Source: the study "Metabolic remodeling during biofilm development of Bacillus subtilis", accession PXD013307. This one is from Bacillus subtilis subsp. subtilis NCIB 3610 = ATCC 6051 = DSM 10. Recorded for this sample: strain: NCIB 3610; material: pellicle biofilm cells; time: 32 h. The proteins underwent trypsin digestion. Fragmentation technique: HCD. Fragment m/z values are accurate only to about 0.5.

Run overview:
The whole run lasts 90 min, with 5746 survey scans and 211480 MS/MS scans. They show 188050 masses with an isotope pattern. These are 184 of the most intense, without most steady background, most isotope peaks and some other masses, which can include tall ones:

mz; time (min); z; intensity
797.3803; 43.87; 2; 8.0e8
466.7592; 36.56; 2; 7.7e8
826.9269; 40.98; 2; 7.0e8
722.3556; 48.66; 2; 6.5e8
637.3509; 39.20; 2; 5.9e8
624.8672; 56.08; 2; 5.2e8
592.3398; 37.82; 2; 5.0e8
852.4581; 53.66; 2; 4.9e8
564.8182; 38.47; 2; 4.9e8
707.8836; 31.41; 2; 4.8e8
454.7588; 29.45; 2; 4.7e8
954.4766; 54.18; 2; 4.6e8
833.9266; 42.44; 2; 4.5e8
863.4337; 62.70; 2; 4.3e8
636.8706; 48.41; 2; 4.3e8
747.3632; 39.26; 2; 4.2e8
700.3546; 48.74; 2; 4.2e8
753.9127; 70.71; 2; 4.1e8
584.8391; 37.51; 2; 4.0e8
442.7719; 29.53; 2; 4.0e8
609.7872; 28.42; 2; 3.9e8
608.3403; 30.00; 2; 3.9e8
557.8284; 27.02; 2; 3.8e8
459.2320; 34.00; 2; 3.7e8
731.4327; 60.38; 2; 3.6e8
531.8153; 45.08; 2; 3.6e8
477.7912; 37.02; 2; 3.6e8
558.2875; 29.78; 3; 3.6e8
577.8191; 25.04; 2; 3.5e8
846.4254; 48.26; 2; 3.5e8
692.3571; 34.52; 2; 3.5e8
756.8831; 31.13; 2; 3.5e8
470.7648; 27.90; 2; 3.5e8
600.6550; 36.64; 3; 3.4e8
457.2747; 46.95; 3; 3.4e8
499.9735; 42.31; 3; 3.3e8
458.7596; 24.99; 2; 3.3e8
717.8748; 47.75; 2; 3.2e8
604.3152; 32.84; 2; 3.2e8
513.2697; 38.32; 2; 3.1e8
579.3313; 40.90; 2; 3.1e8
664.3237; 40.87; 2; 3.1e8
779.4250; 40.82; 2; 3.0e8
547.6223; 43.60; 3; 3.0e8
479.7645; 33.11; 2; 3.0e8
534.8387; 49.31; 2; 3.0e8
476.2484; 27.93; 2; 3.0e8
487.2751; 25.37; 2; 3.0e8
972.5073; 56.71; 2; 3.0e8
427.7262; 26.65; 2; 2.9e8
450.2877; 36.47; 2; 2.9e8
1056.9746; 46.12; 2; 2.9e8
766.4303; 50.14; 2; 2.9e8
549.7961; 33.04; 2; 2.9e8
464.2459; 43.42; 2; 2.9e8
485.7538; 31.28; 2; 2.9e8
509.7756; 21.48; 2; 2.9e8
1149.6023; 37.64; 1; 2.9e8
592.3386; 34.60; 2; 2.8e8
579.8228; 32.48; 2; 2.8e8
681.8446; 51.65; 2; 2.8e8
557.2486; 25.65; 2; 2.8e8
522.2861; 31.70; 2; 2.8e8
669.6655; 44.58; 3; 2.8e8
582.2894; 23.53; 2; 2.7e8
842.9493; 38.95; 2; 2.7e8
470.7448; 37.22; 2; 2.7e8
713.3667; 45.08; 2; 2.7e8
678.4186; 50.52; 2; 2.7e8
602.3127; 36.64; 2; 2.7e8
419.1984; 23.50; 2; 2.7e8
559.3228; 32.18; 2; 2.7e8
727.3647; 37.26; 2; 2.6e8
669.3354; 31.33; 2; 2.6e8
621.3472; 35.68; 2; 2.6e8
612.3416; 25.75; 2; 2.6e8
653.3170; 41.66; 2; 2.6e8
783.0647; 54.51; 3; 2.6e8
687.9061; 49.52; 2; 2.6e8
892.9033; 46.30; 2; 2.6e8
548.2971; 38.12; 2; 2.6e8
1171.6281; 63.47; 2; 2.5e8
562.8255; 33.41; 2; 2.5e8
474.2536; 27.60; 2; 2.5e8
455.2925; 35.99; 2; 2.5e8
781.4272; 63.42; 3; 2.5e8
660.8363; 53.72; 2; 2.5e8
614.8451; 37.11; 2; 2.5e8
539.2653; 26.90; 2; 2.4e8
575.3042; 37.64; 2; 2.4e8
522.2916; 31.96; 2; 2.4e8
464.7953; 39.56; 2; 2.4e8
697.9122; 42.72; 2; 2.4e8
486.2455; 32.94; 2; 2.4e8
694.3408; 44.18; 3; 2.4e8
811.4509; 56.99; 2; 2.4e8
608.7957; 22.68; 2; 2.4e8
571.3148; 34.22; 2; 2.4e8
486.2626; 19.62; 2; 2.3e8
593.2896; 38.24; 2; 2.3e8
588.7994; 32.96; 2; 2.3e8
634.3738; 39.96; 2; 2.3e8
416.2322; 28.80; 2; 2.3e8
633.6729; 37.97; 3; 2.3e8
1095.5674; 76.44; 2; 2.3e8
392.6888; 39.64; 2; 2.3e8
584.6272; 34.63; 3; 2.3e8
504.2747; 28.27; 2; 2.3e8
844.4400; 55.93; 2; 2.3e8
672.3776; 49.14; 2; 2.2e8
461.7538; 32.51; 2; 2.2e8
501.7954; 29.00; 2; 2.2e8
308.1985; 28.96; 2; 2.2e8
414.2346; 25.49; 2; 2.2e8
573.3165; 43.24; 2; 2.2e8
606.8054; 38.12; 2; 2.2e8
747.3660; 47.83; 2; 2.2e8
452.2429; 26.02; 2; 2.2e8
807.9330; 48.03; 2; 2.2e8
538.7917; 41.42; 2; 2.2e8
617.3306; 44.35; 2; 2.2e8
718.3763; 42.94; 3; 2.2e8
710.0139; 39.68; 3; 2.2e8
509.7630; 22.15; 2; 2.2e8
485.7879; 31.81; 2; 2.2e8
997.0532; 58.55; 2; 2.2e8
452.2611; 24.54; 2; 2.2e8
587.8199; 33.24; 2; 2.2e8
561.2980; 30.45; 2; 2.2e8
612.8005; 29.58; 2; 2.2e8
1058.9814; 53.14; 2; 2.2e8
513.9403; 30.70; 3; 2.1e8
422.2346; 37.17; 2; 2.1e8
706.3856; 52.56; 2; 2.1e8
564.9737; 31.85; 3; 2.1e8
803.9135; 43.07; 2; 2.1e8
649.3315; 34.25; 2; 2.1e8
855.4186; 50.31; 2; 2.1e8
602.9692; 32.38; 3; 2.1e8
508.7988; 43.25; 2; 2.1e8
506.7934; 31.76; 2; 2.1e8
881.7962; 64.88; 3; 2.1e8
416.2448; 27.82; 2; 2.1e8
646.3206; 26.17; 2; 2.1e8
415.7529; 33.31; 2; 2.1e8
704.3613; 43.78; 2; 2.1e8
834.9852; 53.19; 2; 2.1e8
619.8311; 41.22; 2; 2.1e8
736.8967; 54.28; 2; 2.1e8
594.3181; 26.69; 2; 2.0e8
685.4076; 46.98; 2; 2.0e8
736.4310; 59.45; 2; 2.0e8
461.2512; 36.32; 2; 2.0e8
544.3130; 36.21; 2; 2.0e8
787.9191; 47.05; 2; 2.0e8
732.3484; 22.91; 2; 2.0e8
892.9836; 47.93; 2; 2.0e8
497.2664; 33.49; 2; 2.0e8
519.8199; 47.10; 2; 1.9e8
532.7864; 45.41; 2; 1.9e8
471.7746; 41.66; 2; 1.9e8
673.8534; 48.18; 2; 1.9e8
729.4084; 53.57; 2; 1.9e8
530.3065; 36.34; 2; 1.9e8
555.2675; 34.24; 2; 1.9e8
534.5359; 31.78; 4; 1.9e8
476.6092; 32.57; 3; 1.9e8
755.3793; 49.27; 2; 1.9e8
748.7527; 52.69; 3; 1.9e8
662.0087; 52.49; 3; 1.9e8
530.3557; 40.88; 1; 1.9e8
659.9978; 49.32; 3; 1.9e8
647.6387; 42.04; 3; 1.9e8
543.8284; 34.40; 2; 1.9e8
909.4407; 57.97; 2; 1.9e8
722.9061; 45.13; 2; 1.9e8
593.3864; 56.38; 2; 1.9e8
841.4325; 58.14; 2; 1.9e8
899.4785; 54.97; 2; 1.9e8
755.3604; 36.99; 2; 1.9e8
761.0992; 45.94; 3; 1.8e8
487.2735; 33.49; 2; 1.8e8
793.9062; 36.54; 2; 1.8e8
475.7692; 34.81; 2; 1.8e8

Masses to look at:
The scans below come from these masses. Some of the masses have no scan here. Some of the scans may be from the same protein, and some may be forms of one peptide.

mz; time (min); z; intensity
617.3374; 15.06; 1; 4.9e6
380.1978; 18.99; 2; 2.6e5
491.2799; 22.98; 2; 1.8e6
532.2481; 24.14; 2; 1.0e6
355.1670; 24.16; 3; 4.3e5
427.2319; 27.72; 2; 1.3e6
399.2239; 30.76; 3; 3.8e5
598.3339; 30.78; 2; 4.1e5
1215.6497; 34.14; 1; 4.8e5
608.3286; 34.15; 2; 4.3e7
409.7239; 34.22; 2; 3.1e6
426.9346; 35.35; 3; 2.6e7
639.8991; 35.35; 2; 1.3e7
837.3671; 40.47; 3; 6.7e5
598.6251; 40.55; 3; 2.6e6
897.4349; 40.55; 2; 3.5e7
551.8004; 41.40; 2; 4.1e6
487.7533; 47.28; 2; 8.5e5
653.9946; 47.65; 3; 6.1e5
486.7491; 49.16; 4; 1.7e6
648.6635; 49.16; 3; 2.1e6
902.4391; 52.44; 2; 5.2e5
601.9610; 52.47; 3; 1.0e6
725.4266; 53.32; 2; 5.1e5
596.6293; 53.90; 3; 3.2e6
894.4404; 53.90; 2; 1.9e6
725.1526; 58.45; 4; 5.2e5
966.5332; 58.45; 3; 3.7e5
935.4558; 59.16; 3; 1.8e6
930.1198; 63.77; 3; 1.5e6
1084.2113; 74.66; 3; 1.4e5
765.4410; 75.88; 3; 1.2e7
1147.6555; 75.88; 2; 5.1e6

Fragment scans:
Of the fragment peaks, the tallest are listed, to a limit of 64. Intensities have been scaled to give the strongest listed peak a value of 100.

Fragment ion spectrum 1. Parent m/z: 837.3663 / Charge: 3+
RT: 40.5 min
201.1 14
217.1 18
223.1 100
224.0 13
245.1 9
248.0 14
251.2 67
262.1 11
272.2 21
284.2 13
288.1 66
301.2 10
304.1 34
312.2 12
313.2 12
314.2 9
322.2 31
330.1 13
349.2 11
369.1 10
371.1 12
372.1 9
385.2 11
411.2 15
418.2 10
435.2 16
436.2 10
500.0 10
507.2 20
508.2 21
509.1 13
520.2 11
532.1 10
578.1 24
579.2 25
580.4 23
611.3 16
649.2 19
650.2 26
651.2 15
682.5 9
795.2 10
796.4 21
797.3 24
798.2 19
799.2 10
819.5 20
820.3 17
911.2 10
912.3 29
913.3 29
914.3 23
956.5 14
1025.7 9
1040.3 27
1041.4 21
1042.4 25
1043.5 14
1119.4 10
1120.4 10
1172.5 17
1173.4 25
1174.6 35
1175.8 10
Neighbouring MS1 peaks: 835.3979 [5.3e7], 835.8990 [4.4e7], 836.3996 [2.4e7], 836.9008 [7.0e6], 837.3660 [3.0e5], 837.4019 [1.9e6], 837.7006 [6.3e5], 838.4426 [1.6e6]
Assignment: LHWSTETTGTNYYTC[+57.0215]NYWGR
Estimated confidence: fairly confident, 90%
Source protein: tRNA hydroxylation protein P2 (trhP2, O32035)
Fragment ions: a2 (223.1) | b2 (251.2) | y3 (418.2) | b14-H2O++ or y13-H2O++ (819.5) | y7 or b8 (956.5) | y8 (1119.4)

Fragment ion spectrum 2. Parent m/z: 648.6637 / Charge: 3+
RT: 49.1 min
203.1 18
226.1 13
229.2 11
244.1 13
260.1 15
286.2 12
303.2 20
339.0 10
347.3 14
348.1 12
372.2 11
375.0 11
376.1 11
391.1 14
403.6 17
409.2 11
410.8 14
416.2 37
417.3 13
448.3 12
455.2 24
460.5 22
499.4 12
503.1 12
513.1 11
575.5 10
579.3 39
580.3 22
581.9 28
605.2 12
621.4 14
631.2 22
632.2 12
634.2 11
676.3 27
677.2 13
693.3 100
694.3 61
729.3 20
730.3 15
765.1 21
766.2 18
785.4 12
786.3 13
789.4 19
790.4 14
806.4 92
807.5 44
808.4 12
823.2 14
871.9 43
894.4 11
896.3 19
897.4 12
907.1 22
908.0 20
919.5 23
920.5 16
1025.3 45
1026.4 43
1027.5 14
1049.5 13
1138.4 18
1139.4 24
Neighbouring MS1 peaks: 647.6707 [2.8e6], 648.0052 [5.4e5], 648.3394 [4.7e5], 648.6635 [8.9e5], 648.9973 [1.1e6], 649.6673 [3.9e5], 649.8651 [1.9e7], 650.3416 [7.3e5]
Assignment: MAGDKFDMEILNYIKR
Estimated confidence: confident, 99%
Source protein: Cell shape-determining protein Mbl (mbl, P39751)
Fragment ions: b2 (203.1) | b3 (260.1) | y2 (303.2) | y5++ (347.3) | b4 (375.0) | y6++ (403.6) | y3 (416.2) | y3 M+1 (417.3) | b5 (503.1) | b9++ (513.1) | y4 (579.3) | y5-NH3 (676.3) | y5-NH3 M+1 (677.2) | y5 (693.3) | b7 or b13++ (765.1) | y12++ (785.4) | y6-NH3 (789.4) | y6 (806.4) | y6 M+1 (807.5) | y14++ (871.9) | b8 (896.3) | b8 M+1 (897.4) | y15++ (907.1) | y7 (919.5) | y7 M+1 (920.5) | b9 (1025.3) | b10 (1138.4)

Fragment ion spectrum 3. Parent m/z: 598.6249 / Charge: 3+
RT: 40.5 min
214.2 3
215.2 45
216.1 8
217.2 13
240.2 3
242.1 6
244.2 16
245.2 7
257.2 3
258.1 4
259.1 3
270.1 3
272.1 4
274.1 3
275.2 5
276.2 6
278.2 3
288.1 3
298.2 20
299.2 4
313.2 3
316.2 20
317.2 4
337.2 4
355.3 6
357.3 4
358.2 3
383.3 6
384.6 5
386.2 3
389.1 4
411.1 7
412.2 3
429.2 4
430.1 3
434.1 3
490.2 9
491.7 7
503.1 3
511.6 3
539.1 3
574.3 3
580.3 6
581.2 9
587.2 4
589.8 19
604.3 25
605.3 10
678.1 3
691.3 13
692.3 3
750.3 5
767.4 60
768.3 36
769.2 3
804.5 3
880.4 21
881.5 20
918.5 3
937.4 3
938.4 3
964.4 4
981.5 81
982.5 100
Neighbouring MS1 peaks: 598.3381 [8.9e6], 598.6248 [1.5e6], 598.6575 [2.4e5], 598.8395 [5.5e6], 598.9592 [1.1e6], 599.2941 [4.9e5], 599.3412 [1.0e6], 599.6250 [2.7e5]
Assignment: MLIC[+57.0215]C[+57.0215]PTNITSVEQK
Estimated confidence: fairly confident, 90%
Source protein: Cell shape-determining protein Mbl (mbl, P39751)
Fragment ions: a2 (217.2) | y2 (275.2) | a4 (490.2) | y4 (503.1) | b5 (678.1) | y6 (691.3) | y6 M+1 (692.3) | y7 (804.5) | y8 (918.5)

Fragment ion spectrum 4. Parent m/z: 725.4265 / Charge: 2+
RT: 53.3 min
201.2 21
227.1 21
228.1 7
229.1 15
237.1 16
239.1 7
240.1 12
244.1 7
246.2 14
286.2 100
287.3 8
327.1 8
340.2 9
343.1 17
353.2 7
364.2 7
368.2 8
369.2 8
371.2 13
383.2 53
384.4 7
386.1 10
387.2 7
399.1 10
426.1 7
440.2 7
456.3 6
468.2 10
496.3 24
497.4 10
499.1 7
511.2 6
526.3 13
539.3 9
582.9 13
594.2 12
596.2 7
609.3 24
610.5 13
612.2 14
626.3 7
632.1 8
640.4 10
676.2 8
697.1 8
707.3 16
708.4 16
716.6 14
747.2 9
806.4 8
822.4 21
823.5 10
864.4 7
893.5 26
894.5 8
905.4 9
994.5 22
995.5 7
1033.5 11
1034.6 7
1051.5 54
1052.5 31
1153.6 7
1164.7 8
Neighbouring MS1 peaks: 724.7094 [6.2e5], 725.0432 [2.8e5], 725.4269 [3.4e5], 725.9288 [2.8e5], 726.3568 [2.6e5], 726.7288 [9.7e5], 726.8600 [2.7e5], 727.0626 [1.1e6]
Assignment: GIDLGTANVLIHVK
Estimated confidence: confident, 99%
Source protein: Cell shape-determining protein Mbl (mbl, P39751)
Fragment ions: y2-NH3 (229.1) | y2 (246.2) | b3 (286.2) | a4 (371.2) | y3 (383.2) | y3 M+1 (384.4) | b4 (399.1) | b5 (456.3) | y4 (496.3) | y4 M+1 (497.4) | y10++ (526.3) | b6-H2O (539.3) | y11++ (582.9) | y5 (609.3) | y5 M+1 (610.5) | y12++ (640.4) | y13++ (697.1) | y6 (708.4) | precursor-H2O++ (716.6) | y7 (822.4) | y7 M+1 (823.5) | y8 (893.5) | y8 M+1 (894.5) | y9 (994.5) | y9 M+1 (995.5) | y10-H2O (1033.5) | y10 (1051.5) | y10 M+1 (1052.5) | y11 (1164.7)

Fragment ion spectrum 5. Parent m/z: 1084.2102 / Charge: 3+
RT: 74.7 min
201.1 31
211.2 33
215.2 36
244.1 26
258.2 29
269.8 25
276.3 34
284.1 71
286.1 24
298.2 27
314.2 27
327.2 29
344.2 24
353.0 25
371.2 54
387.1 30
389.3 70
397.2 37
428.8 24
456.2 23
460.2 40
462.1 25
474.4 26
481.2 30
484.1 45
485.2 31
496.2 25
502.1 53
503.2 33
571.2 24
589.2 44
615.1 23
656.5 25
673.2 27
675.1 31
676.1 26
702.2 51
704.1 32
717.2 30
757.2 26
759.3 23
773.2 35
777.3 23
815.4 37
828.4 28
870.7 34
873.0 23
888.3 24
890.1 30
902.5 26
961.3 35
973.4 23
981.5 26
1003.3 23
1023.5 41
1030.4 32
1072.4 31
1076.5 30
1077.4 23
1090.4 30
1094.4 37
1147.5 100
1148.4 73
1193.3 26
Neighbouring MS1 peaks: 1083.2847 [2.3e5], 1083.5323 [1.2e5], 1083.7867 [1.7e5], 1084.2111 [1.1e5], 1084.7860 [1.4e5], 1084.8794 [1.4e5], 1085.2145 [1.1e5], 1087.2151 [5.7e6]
Assignment: SIMGLMSLAVSTGTEVTLIAQGEDEQEALEK
Estimated confidence: fairly confident, 90%
Source protein: HPr-like protein Crh (crh, O06976)
Fragment ions: b2 (201.1) | y2-H2O (258.2) | y2 (276.3) | b3-H2O (314.2) | b4-H2O or y3-H2O (371.2) | y3 (389.3) | y4 (460.2) | y8++ (481.2) | b5 (502.1) | y5-H2O (571.2) | y5 (589.2) | y6 (717.2) | b8-H2O (815.4) | y7-H2O or y15-H2O++ (828.4) | y8 (961.3) | b10 (1003.3) | y19++ (1030.4) | y9 (1090.4) | y10 (1147.5) | y10 M+1 (1148.4)

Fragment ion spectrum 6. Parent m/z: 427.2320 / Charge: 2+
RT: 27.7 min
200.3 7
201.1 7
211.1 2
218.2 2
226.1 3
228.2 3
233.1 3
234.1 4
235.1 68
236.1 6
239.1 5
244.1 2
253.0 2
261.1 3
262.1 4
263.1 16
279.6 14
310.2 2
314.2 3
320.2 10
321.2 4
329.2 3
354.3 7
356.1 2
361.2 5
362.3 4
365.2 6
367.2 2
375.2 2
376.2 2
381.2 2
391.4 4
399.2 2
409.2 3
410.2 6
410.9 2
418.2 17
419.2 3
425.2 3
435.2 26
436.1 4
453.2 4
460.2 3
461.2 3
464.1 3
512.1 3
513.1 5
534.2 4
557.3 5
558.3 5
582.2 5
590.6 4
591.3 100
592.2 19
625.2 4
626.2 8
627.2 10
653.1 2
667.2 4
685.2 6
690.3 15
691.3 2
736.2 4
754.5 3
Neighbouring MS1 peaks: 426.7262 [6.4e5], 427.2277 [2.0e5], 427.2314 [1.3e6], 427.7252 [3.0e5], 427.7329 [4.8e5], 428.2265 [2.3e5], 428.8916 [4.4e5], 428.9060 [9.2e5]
Assignment: YVGVPYR
Estimated confidence: fairly confident, 95%
Source protein: D-gamma-glutamyl-meso-diaminopimelic acid endopeptidase CwlS (cwlS, O31852)
Fragment ions: a2 (235.1) | b2 (263.1) | b3 (320.2) | precursor-H2O++ (418.2) | y3 (435.2) | y3 M+1 (436.1) | y4 (534.2) | y5 (591.3) | y5 M+1 (592.2) | y6 (690.3) | y6 M+1 (691.3)

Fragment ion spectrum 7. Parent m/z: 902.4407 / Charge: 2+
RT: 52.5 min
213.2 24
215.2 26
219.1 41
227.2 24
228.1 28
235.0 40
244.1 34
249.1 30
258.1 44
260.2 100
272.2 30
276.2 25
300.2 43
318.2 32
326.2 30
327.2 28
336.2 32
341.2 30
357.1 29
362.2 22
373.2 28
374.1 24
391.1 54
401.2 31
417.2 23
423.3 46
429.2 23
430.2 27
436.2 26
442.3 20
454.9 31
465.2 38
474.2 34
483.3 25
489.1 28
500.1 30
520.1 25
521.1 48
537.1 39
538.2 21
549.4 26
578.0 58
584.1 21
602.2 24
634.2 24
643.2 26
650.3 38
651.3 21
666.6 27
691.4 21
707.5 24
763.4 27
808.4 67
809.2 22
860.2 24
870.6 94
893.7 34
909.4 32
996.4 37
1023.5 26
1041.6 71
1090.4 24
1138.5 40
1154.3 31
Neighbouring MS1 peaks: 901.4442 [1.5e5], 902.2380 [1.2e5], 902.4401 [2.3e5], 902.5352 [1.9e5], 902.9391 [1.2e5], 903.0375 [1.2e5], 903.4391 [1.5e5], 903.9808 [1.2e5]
Assignment: M[+15.9949]AGDKFDMEILNYIK
Estimated confidence: confident, 99%
Source protein: Cell shape-determining protein Mbl (mbl, P39751)
Fragment ions: b2 (219.1) | b3-H2O (258.1) | y2 (260.2) | b3 (276.2) | b4-H2O (373.2) | b4 (391.1) | y3 (423.3) | y4 (537.1) | b10++ (578.0) | y10++ (643.2) | y5 (650.3) | y5 M+1 (651.3) | b12++ (691.4) | y11++ (707.5) | y6 (763.4) | precursor-H2O++ (893.7) | y8 (1023.5) | y9 (1138.5) | b10 (1154.3)

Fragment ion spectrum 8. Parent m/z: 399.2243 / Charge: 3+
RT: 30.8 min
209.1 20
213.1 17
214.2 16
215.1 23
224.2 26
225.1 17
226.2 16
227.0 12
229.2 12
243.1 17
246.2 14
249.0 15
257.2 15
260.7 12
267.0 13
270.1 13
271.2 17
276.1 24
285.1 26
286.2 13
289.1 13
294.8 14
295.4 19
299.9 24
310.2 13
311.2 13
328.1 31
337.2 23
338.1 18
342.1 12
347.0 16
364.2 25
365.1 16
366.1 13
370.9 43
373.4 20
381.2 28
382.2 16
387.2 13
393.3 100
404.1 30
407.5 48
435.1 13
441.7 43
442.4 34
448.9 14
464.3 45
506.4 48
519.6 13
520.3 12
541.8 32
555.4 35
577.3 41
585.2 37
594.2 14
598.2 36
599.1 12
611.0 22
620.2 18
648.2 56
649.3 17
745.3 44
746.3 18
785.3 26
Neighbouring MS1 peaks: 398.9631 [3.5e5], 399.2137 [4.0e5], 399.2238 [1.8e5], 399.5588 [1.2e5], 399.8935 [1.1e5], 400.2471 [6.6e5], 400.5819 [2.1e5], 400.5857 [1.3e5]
Assignment: IAPEHAIAFAR
Estimated confidence: confident, 99%
Source protein: Uncharacterized protein YisX (yisX, O06733)
Fragment ions: y2 (246.2) | y5++ (289.1) | b6++ (310.2) | y4 (464.3) | y9++ (506.4) | y10++ (541.8) | y5 (577.3) | y6 (648.2) | y6 M+1 (649.3)

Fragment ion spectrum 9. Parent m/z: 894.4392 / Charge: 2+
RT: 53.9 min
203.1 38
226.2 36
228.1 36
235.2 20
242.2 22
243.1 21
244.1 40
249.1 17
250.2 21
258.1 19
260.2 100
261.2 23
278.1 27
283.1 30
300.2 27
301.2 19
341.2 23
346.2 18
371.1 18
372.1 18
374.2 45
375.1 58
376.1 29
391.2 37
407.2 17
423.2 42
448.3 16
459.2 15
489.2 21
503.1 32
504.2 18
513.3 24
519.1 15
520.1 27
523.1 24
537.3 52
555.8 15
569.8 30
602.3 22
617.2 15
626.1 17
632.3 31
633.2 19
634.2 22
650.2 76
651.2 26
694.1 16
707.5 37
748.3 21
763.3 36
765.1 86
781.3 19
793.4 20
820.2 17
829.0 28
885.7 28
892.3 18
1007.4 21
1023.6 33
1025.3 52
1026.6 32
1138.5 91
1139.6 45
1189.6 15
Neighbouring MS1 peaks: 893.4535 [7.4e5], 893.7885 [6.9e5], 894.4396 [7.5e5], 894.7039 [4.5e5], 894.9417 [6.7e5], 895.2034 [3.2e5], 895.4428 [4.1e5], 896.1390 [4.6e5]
Relative to scan 7, the neutral mass is about 16.00 Da lighter. Recurring here: that scan's y2, y3, y4, y6, y8 and y11++. Shifted by that mass: that scan's b2 to 203.1, b4 to 375.1.
Assignment: MAGDKFDMEILNYIK
Estimated confidence: confident, 99%
Source protein: Cell shape-determining protein Mbl (mbl, P39751)
Fragment ions: b2 (203.1) | y2 (260.2) | b4 (375.1) | y3 (423.2) | b5 (503.1) | b9++ (513.3) | y4 (537.3) | y9++ or b10++ (569.8) | b6-H2O or y5-H2O (632.3) | b6 or y5 (650.2) | y11++ (707.5) | b7-NH3 (748.3) | y6 (763.3) | y12++ or b13++ (765.1) | y13++ (793.4) | y14++ (829.0) | precursor-H2O++ (885.7) | b9-H2O (1007.4) | y8 (1023.6) | b9 (1025.3) | y9 or b10 (1138.5)

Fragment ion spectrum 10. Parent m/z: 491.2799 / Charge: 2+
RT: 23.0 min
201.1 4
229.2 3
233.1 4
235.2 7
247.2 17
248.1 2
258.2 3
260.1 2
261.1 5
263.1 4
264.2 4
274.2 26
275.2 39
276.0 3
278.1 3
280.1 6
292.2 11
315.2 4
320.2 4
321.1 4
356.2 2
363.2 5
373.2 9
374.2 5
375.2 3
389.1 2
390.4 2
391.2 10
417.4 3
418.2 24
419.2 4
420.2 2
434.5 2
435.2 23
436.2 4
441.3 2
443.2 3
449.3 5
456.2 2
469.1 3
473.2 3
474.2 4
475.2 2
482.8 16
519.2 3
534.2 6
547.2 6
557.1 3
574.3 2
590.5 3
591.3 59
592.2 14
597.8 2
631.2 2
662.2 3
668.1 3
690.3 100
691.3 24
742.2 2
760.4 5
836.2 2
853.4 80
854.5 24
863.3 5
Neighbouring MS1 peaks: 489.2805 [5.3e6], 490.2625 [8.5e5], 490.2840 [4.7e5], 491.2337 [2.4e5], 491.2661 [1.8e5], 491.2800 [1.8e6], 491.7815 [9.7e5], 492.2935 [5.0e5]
Relative to scan 6, this peptide measures about 128.10 Da heavier. Recurring here: scan 6's y3, y4, y5 and y6. Moved by the same mass: that scan's b2 to 391.2 (b3 here).
Assignment: KYVGVPYR
Estimated confidence: confident, 99%
Source protein: D-gamma-glutamyl-meso-diaminopimelic acid endopeptidase CwlS (cwlS, O31852)
Fragment ions: a2 (264.2) | b5++ or b2-H2O (274.2) | b2-NH3 (275.2) | b2 (292.2) | y2-H2O (320.2) | a3 (363.2) | b3-H2O (373.2) | b3 (391.2) | y3 (435.2) | y3 M+1 (436.2) | y4 (534.2) | b5 (547.2) | y5 (591.3) | y5 M+1 (592.2) | y6 (690.3) | y6 M+1 (691.3) | y7 (853.4) | y7 M+1 (854.5)

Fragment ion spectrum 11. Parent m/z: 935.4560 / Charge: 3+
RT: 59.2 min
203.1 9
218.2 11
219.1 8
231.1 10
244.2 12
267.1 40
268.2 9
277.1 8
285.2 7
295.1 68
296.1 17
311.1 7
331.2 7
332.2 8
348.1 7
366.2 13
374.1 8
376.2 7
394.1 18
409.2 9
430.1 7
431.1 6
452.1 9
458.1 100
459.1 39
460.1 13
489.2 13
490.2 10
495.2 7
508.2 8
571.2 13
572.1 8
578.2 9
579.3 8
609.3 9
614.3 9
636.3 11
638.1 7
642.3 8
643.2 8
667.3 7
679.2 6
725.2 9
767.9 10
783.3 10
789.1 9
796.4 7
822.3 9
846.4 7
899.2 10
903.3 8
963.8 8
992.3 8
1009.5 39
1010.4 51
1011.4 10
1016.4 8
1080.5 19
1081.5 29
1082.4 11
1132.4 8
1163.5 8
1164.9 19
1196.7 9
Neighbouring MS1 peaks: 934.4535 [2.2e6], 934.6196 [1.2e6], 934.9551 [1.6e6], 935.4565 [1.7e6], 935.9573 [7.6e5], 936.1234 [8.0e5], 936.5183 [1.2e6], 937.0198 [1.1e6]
Assignment: VPVLVAENPMDC[+57.0215]VAIGTGVM[+15.9949]LDNMDK
Estimated confidence: doubtful, 30%
Other possibilities: VPVLVAENPMDC[+57.0215]VAIGTGVMLDNM[+15.9949]DK (doubtful, 25%); anything else (tentative, 45%)
Positional isomers that this scan does not fully resolve.
Source protein: Cell shape-determining protein Mbl (mbl, P39751), if the peptide is right
Fragment ions under the best match: y2-H2O (244.2) | y3-NH3 (376.2) | b4 (409.2) | y4-H2O (489.2) | b5 (508.2) | b8 (822.3) | y18++ (992.3) | y11 (1196.7)

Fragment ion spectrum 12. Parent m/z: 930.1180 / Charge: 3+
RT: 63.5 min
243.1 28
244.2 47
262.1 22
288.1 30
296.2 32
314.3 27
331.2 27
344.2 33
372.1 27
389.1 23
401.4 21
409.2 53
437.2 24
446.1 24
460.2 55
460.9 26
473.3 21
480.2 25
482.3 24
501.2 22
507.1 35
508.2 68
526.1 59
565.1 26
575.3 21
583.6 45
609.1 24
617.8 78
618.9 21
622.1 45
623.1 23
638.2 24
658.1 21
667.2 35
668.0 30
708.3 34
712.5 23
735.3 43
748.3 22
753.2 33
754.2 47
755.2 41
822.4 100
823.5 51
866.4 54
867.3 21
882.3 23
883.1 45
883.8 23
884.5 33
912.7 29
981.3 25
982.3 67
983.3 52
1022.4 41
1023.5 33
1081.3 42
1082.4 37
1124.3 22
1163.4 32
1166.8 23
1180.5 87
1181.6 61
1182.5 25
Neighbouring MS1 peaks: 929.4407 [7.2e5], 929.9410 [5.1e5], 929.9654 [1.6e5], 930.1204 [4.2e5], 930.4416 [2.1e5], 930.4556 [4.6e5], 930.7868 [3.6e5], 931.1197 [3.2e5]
Assignment: VPVLVAENPMDC[+57.0215]VAIGTGVMLDNMDK
Estimated confidence: fairly confident, 90%
Source protein: Cell shape-determining protein Mbl (mbl, P39751)
Fragment ions: y2 (262.1) | b3 (296.2) | b4 (409.2) | a5 (480.2) | y4 (507.1) | b5 (508.2) | y5 (622.1) | y5 M+1 (623.1) | b7 (708.3) | y6 (735.3) | b14++ (748.3) | b8 (822.4) | b8 M+1 (823.5) | y7 (866.4) | y7 M+1 (867.3) | b17++ (883.8) | b18++ (912.7) | y9 (1022.4) | y9 M+1 (1023.5) | y11 (1180.5) | y11 M+1 (1181.6)

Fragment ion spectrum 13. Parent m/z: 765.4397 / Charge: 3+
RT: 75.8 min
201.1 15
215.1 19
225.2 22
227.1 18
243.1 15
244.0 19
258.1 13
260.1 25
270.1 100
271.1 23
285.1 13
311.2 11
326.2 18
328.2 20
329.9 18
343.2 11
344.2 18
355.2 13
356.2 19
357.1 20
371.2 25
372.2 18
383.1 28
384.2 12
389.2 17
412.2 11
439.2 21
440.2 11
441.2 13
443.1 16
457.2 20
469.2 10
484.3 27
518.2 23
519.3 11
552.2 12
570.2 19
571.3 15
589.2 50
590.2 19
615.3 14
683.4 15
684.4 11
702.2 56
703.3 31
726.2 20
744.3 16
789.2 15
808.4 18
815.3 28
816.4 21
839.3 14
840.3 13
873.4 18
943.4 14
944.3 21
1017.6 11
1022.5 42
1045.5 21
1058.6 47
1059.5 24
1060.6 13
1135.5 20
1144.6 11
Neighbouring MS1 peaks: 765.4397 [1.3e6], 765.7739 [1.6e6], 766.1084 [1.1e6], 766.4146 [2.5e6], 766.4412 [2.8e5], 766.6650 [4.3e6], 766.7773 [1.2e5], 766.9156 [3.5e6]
Assignment: GVIITGGGALLNGLDQLLAEELK
Estimated confidence: confident, 99%
Source protein: Cell shape-determining protein Mbl (mbl, P39751)
Fragment ions: y2-NH3 (243.1) | y2 (260.1) | b3 (270.1) | a4 (355.2) | b4 (383.1) | y3 (389.2) | b5 (484.3) | y4 (518.2) | y5 (589.2) | y5 M+1 (590.2) | y11++ (615.3) | y6 (702.2) | y6 M+1 (703.3) | b9 (726.2) | y7 (815.3) | b10 (839.3) | y8 (943.4) | y9 (1058.6) | y9 M+1 (1059.5)

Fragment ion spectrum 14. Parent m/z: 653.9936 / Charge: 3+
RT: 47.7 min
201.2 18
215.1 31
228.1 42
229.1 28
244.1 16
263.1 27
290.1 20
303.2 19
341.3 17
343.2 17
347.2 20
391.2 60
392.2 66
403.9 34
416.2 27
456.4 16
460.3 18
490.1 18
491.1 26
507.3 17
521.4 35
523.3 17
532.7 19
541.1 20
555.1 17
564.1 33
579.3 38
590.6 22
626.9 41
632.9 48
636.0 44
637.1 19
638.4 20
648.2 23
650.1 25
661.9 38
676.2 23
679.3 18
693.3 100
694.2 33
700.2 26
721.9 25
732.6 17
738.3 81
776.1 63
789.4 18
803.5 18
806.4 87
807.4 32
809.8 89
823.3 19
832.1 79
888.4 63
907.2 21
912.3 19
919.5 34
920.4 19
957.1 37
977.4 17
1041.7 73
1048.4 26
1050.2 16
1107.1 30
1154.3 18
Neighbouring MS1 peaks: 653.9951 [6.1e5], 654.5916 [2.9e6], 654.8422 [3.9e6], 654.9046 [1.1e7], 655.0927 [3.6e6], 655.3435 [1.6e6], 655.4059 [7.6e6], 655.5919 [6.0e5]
Relative to scan 2, this peptide measures about 15.99 Da heavier. The peaks in common include scan 2's y2, y3, y4, y5, y5++, y6, y7 and y15++. Shifted by that mass, divided by the ion's charge: that scan's b8 to 912.3, b9++ to 521.4, b10 to 1154.3.
Assignment: M[+15.9949]AGDKFDMEILNYIKR
Estimated confidence: confident, 98%
Source protein: Cell shape-determining protein Mbl (mbl, P39751)
Fragment ions: y4++ (290.1) | y2 (303.2) | y5++ (347.2) | b7++ or b4 (391.2) | y3 (416.2) | y7++ (460.3) | a5 (491.1) | b9++ (521.4) | y4 (579.3) | y5 (693.3) | y5 M+1 (694.2) | y6-NH3 (789.4) | y6 (806.4) | y6 M+1 (807.4) | y15++ (907.2) | b8 (912.3) | y7 (919.5) | y7 M+1 (920.4) | y8 (1048.4) | b10 (1154.3)

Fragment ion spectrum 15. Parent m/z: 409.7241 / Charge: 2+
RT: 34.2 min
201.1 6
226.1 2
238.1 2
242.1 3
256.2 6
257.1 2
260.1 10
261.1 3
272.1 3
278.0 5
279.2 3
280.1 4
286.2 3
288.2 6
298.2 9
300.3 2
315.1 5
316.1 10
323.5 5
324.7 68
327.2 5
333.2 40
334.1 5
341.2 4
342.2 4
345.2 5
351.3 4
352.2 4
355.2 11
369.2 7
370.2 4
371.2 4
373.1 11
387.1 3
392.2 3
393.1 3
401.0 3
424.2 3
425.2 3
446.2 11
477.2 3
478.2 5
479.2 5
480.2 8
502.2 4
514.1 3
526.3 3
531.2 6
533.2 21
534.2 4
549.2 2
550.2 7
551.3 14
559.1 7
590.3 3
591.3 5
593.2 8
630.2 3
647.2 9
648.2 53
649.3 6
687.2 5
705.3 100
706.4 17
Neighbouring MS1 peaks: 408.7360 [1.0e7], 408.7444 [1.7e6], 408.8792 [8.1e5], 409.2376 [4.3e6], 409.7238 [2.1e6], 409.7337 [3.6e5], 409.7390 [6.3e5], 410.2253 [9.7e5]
Assignment: LGDSLWK
Estimated confidence: confident, 99%
Source protein: D-gamma-glutamyl-meso-diaminopimelic acid endopeptidase CwlS (cwlS, O31852) (or a close relative)
Fragment ions: y2-H2O (315.1) | y2-NH3 (316.1) | y5++ (324.7) | y2 (333.2) | b4-H2O (355.2) | b4 (373.1) | y3 (446.2) | y4 (533.2) | y4 M+1 (534.2) | y5 (648.2) | y5 M+1 (649.3) | y6 (705.3) | y6 M+1 (706.4)

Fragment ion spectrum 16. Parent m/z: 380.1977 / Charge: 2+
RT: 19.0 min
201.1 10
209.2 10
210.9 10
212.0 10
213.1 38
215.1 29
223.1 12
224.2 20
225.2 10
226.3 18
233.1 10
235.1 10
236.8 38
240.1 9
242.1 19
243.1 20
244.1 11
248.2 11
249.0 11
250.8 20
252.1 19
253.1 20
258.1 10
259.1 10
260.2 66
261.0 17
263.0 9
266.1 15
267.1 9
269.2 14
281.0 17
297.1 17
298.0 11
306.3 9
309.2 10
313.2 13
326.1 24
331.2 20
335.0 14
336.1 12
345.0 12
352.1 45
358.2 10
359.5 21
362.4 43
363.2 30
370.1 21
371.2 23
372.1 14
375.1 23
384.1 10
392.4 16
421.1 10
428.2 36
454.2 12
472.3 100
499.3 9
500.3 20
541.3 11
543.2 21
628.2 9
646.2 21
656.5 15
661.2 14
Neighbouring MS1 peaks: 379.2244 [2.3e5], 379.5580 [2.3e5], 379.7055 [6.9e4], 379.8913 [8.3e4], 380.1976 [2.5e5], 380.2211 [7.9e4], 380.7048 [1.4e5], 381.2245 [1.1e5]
Assignment: ESAPDLK
Estimated confidence: leaning, 65%
Other possibilities: anything else (doubtful, 35%)
Source protein: tRNA hydroxylation protein P2 (trhP2, O32035), if the peptide is right
Fragment ions: y4++ (236.8) | y2 or a3 (260.2) | precursor-H2O++ (371.2) | y3 (375.1) | y4 (472.3) | b5 (500.3) | y5 (543.2)

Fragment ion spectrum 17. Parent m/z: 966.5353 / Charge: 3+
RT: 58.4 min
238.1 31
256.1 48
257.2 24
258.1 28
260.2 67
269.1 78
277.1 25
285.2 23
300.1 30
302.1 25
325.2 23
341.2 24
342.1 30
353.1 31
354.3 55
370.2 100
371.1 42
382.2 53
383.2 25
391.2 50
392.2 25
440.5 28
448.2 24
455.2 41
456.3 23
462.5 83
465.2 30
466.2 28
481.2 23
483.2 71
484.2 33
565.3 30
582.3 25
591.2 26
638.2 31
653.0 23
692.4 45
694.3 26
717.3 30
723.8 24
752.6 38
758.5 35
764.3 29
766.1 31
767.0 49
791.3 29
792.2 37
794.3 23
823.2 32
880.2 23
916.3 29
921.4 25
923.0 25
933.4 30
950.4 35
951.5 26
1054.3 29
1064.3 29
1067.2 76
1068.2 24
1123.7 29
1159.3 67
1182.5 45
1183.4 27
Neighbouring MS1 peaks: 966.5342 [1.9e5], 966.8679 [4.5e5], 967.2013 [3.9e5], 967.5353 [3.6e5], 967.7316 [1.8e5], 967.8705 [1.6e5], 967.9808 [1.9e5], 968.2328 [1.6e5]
Assignment: TPGNIVAIRPLKDGVIADFEVTEAMLK
Estimated confidence: confident, 99%
Source protein: Cell shape-determining protein Mbl (mbl, P39751)
Fragment ions: b3-H2O (238.1) | b3 (256.1) | y2 (260.2) | b4-NH3 (353.1) | b4 (370.2) | y3 (391.2) | b5 (483.2) | b6-NH3 (565.3) | b6 (582.3) | y5 (591.2) | y6 (692.4) | b14++ (717.3) | y7 (791.3) | b16++ (823.2) | b25+++ (880.2) | b18++ (916.3) | b20++ (1054.3) | y10 (1182.5) | y10 M+1 (1183.4)

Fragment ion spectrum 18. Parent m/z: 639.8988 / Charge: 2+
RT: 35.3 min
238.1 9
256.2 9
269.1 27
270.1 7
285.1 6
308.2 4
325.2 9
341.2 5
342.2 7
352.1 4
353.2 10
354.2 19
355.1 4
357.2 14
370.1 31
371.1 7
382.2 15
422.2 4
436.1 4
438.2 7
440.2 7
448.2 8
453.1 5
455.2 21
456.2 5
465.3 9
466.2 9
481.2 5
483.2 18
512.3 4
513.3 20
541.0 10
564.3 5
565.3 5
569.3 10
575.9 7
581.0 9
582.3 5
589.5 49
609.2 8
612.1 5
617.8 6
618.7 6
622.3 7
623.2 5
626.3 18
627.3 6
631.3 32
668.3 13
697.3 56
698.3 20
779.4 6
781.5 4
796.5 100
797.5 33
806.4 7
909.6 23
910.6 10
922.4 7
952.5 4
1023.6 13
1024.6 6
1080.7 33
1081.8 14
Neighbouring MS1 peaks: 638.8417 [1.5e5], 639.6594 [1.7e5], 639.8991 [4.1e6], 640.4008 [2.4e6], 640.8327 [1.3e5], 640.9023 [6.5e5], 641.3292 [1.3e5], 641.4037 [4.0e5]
Relative to scan 17, this peptide measures about 1618.80 Da lighter. The peaks in common include that scan's b3, b4, b5 and b6.
Assignment: TPGNIVAIRPLK
Estimated confidence: confident, 99%
Source protein: Cell shape-determining protein Mbl (mbl, P39751)
Fragment ions: b3-H2O (238.1) | b3 (256.2) | a4 (342.2) | b4-H2O (352.1) | b4-NH3 (353.2) | y3 (357.2) | b4 (370.1) | b4 M+1 (371.1) | a5 or y8++ (455.2) | b5-H2O (465.3) | b5 (483.2) | y9++ (512.3) | y4 (513.3) | y10++ (541.0) | b6-H2O (564.3) | b6 (582.3) | y11++ (589.5) | y5 (626.3) | y5 M+1 (627.3) | precursor-H2O++ (631.3) | y6 (697.3) | y6 M+1 (698.3) | y7-NH3 (779.4) | y7 (796.5) | y7 M+1 (797.5) | y8 (909.6) | y8 M+1 (910.6) | b9 (922.4) | y9 (1023.6) | y9 M+1 (1024.6) | y10 (1080.7) | y10 M+1 (1081.8)

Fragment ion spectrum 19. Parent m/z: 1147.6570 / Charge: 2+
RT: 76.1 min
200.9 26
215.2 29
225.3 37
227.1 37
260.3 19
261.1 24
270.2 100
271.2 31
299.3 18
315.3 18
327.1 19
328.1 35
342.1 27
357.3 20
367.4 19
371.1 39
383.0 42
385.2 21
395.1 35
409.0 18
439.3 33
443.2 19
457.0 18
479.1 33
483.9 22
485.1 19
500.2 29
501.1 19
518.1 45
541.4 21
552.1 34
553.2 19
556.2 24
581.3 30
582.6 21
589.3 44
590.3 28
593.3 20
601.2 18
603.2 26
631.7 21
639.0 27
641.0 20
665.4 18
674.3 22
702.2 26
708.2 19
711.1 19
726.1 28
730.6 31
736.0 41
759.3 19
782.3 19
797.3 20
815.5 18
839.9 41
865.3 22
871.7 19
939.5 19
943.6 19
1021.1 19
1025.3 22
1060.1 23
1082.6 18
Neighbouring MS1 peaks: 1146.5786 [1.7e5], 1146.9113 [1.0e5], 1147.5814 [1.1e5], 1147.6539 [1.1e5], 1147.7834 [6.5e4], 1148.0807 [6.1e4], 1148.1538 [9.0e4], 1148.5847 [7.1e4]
Same neutral mass as scan 13, at another charge and at about the same time. Shared peaks include scan 13's b4, b9, y2, y4, y5, y6, y7 and y8.
Assignment: GVIITGGGALLNGLDQLLAEELK
Estimated confidence: confident, 99%
Source protein: Cell shape-determining protein Mbl (mbl, P39751)
Fragment ions: y2 (260.3) | b3 (270.2) | b4 (383.0) | y4-H2O (500.2) | y4 (518.1) | b6 (541.4) | y5 (589.3) | y6 (702.2) | b9-H2O (708.2) | b9 (726.1) | y7-H2O (797.3) | y7 (815.5) | y8 (943.6)

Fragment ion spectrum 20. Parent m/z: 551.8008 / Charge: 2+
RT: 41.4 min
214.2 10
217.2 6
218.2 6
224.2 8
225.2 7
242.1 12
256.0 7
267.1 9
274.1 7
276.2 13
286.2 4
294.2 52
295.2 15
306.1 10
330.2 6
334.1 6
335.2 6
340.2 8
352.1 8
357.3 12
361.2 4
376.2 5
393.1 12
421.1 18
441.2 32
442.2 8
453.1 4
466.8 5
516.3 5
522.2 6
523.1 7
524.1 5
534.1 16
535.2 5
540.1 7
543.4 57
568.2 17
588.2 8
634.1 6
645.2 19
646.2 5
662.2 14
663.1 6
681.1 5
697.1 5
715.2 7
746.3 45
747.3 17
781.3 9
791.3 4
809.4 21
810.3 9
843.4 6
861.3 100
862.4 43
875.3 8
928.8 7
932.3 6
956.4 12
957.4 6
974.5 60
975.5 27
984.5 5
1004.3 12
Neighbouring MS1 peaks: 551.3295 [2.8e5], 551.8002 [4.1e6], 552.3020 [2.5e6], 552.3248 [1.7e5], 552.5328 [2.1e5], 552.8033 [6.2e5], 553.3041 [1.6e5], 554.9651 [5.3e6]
Assignment: KIDTGFFFK
Estimated confidence: confident, 99%
Source protein: tRNA hydroxylation protein P2 (trhP2, O32035)
Fragment ions: a2 (214.2) | b2-H2O (224.2) | b2 (242.1) | y2-H2O (276.2) | y2 (294.2) | b3-NH3 (340.2) | y3 (441.2) | y3 M+1 (442.2) | y4 (588.2) | y5 (645.2) | y5 M+1 (646.2) | b6 (662.2) | b6 M+1 (663.1) | y6 (746.3) | y6 M+1 (747.3) | b7-H2O (791.3) | b7 (809.4) | b7 M+1 (810.3) | y7-H2O (843.4) | y7 (861.3) | y7 M+1 (862.4) | b8 (956.4) | y8 (974.5) | y8 M+1 (975.5)

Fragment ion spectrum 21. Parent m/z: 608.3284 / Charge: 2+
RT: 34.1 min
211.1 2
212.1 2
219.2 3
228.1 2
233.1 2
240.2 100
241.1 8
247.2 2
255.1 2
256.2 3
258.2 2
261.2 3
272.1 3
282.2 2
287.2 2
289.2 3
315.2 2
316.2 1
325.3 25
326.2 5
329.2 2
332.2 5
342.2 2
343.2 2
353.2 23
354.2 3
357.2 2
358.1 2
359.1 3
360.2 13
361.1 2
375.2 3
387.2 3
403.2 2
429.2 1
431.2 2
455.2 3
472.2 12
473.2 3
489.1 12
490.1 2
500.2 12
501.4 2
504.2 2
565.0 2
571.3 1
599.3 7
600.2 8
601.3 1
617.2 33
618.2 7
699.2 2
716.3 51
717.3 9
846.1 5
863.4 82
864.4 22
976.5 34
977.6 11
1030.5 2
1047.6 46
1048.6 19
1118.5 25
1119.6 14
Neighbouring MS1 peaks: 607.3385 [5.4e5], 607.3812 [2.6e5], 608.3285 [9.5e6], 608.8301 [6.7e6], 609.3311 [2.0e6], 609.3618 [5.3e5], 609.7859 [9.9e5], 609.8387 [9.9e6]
Assignment: PAALFVQEANR
Estimated confidence: confident, 99%
Source protein: HPr-like protein Crh (crh, O06976)
Fragment ions: b3 (240.2) | y2-NH3 (272.1) | y2 (289.2) | a4 (325.3) | y3-NH3 (343.2) | b4 (353.2) | b4 M+1 (354.2) | y3 (360.2) | y3 M+1 (361.1) | y4-NH3 or a5 (472.2) | y4 (489.1) | y4 M+1 (490.1) | b5 (500.2) | b5 M+1 (501.4) | y5 (617.2) | y5 M+1 (618.2) | y6-NH3 (699.2) | y6 (716.3) | y6 M+1 (717.3) | y7 (863.4) | y7 M+1 (864.4) | y8 (976.5) | y8 M+1 (977.6) | y9 (1047.6) | y9 M+1 (1048.6) | y10 (1118.5) | y10 M+1 (1119.6)

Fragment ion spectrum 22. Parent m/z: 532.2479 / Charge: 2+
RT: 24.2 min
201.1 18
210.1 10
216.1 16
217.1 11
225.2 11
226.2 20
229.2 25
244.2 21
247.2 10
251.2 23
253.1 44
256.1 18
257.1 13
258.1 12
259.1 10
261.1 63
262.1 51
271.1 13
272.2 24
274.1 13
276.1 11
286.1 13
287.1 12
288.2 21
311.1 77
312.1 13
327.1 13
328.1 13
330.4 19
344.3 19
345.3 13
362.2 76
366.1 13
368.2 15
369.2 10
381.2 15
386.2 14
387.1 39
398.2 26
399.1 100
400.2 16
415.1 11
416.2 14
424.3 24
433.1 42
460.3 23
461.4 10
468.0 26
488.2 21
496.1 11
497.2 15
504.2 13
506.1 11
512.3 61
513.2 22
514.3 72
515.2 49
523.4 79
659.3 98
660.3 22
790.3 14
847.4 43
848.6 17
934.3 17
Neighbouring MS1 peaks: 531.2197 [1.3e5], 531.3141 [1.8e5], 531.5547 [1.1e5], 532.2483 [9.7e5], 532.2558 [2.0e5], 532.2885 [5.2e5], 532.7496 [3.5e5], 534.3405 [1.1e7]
Assignment: ESGMFLHDK
Estimated confidence: confident, 99%
Source protein: tRNA hydroxylation protein P2 (trhP2, O32035)
Fragment ions: b3-H2O (256.1) | y2 (262.1) | b3 (274.1) | y5++ (330.4) | y3-H2O (381.2) | b4-H2O (387.1) | y3 (399.1) | y3 M+1 (400.2) | y7++ (424.3) | y4 (512.3) | y4 M+1 (513.2) | precursor-H2O++ (523.4) | y5 (659.3) | y5 M+1 (660.3) | y6 (790.3) | y7 (847.4) | y8 (934.3)

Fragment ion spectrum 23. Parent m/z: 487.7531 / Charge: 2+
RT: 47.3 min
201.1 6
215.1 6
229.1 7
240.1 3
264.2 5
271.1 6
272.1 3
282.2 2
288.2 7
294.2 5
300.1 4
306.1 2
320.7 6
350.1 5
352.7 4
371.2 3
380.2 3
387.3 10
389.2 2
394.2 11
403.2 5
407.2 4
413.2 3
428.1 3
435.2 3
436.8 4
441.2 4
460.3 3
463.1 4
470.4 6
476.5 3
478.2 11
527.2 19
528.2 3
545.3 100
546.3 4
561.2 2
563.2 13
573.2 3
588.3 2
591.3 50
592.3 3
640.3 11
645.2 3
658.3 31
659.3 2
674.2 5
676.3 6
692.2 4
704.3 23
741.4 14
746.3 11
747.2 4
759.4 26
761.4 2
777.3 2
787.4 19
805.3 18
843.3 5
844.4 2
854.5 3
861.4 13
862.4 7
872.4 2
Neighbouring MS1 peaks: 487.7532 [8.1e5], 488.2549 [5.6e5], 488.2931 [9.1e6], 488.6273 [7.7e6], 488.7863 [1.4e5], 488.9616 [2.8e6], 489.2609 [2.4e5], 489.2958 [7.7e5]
Relative to scan 20, this peptide measures about 128.10 Da lighter. The peaks in common include that scan's y2, y3, y4, y6 and y7.
Assignment: IDTGFFFK
Estimated confidence: fairly confident, 90%
Source protein: tRNA hydroxylation protein P2 (trhP2, O32035)
Fragment ions: a2 (201.1) | b2 (229.1) | y2 (294.2) | b4 (387.3) | y3 (441.2) | y4 (588.3) | y6 (746.3) | y6 M+1 (747.2) | y7 (861.4) | y7 M+1 (862.4)

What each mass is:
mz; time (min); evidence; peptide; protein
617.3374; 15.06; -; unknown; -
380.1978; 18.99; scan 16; ESAPDLK (uncertain); trhP2, if the peptide is right
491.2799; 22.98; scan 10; KYVGVPYR; cwlS
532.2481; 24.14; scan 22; ESGMFLHDK; trhP2
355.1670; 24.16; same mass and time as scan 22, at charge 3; ESGMFLHDK; trhP2
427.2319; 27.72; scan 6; YVGVPYR; cwlS
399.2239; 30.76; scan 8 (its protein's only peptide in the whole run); IAPEHAIAFAR; yisX (rests on one peptide)
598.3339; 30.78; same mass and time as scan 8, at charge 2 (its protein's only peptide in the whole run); IAPEHAIAFAR; yisX (rests on one peptide)
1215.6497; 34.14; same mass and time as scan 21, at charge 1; PAALFVQEANR; crh
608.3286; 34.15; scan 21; PAALFVQEANR; crh
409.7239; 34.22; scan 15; LGDSLWK; cwlS (or a close relative)
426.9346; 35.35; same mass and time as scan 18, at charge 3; TPGNIVAIRPLK; mbl
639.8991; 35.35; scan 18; TPGNIVAIRPLK; mbl
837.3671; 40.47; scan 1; LHWSTETTGTNYYTC[+57.0215]NYWGR; trhP2
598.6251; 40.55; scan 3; MLIC[+57.0215]C[+57.0215]PTNITSVEQK; mbl
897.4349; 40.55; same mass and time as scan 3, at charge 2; MLIC[+57.0215]C[+57.0215]PTNITSVEQK; mbl
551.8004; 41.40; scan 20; KIDTGFFFK; trhP2
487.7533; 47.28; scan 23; IDTGFFFK; trhP2
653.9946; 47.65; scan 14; M[+15.9949]AGDKFDMEILNYIKR; mbl
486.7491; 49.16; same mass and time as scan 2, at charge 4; MAGDKFDMEILNYIKR; mbl
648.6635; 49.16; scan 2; MAGDKFDMEILNYIKR; mbl
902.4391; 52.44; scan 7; M[+15.9949]AGDKFDMEILNYIK; mbl
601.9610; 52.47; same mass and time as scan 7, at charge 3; M[+15.9949]AGDKFDMEILNYIK; mbl
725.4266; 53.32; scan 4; GIDLGTANVLIHVK; mbl
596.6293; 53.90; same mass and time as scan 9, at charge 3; MAGDKFDMEILNYIK; mbl
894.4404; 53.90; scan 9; MAGDKFDMEILNYIK; mbl
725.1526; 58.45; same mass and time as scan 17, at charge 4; TPGNIVAIRPLKDGVIADFEVTEAMLK; mbl
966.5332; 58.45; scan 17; TPGNIVAIRPLKDGVIADFEVTEAMLK; mbl
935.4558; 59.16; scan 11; VPVLVAENPMDC[+57.0215]VAIGTGVM[+15.9949]LDNMDK (only a guess); mbl, if the peptide is right
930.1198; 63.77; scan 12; VPVLVAENPMDC[+57.0215]VAIGTGVMLDNMDK; mbl
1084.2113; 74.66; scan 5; SIMGLMSLAVSTGTEVTLIAQGEDEQEALEK; crh
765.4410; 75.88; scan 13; GVIITGGGALLNGLDQLLAEELK; mbl
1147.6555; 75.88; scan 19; GVIITGGGALLNGLDQLLAEELK; mbl

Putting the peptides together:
- Scans 1, 20, 22 and 23: 4 peptides of tRNA hydroxylation protein P2 (trhP2, O32035). These scans cover residues 112-131, 196-204 and 297-305 of its 309 residues. Scan 16 may belong here too.
- Scans 2, 3, 4, 7, 9, 12, 13, 14, 17, 18 and 19: 8 peptides of Cell shape-determining protein Mbl (mbl, P39751). These scans cover residues 7-20, 55-81, 98-112, 177-192 and 278-326 of its 333 residues. Scan 11 may belong here too.
- Scans 5 and 21: 2 peptides of HPr-like protein Crh (crh, O06976). These scans cover residues 18-28 and 46-76 of its 85 residues.
- Scans 6, 10 and 15: 3 peptides of D-gamma-glutamyl-meso-diaminopimelic acid endopeptidase CwlS (cwlS, O31852). These scans cover residues 163-169 and 308-315 of its 414 residues. 1 of the peptides could also come from a close relative.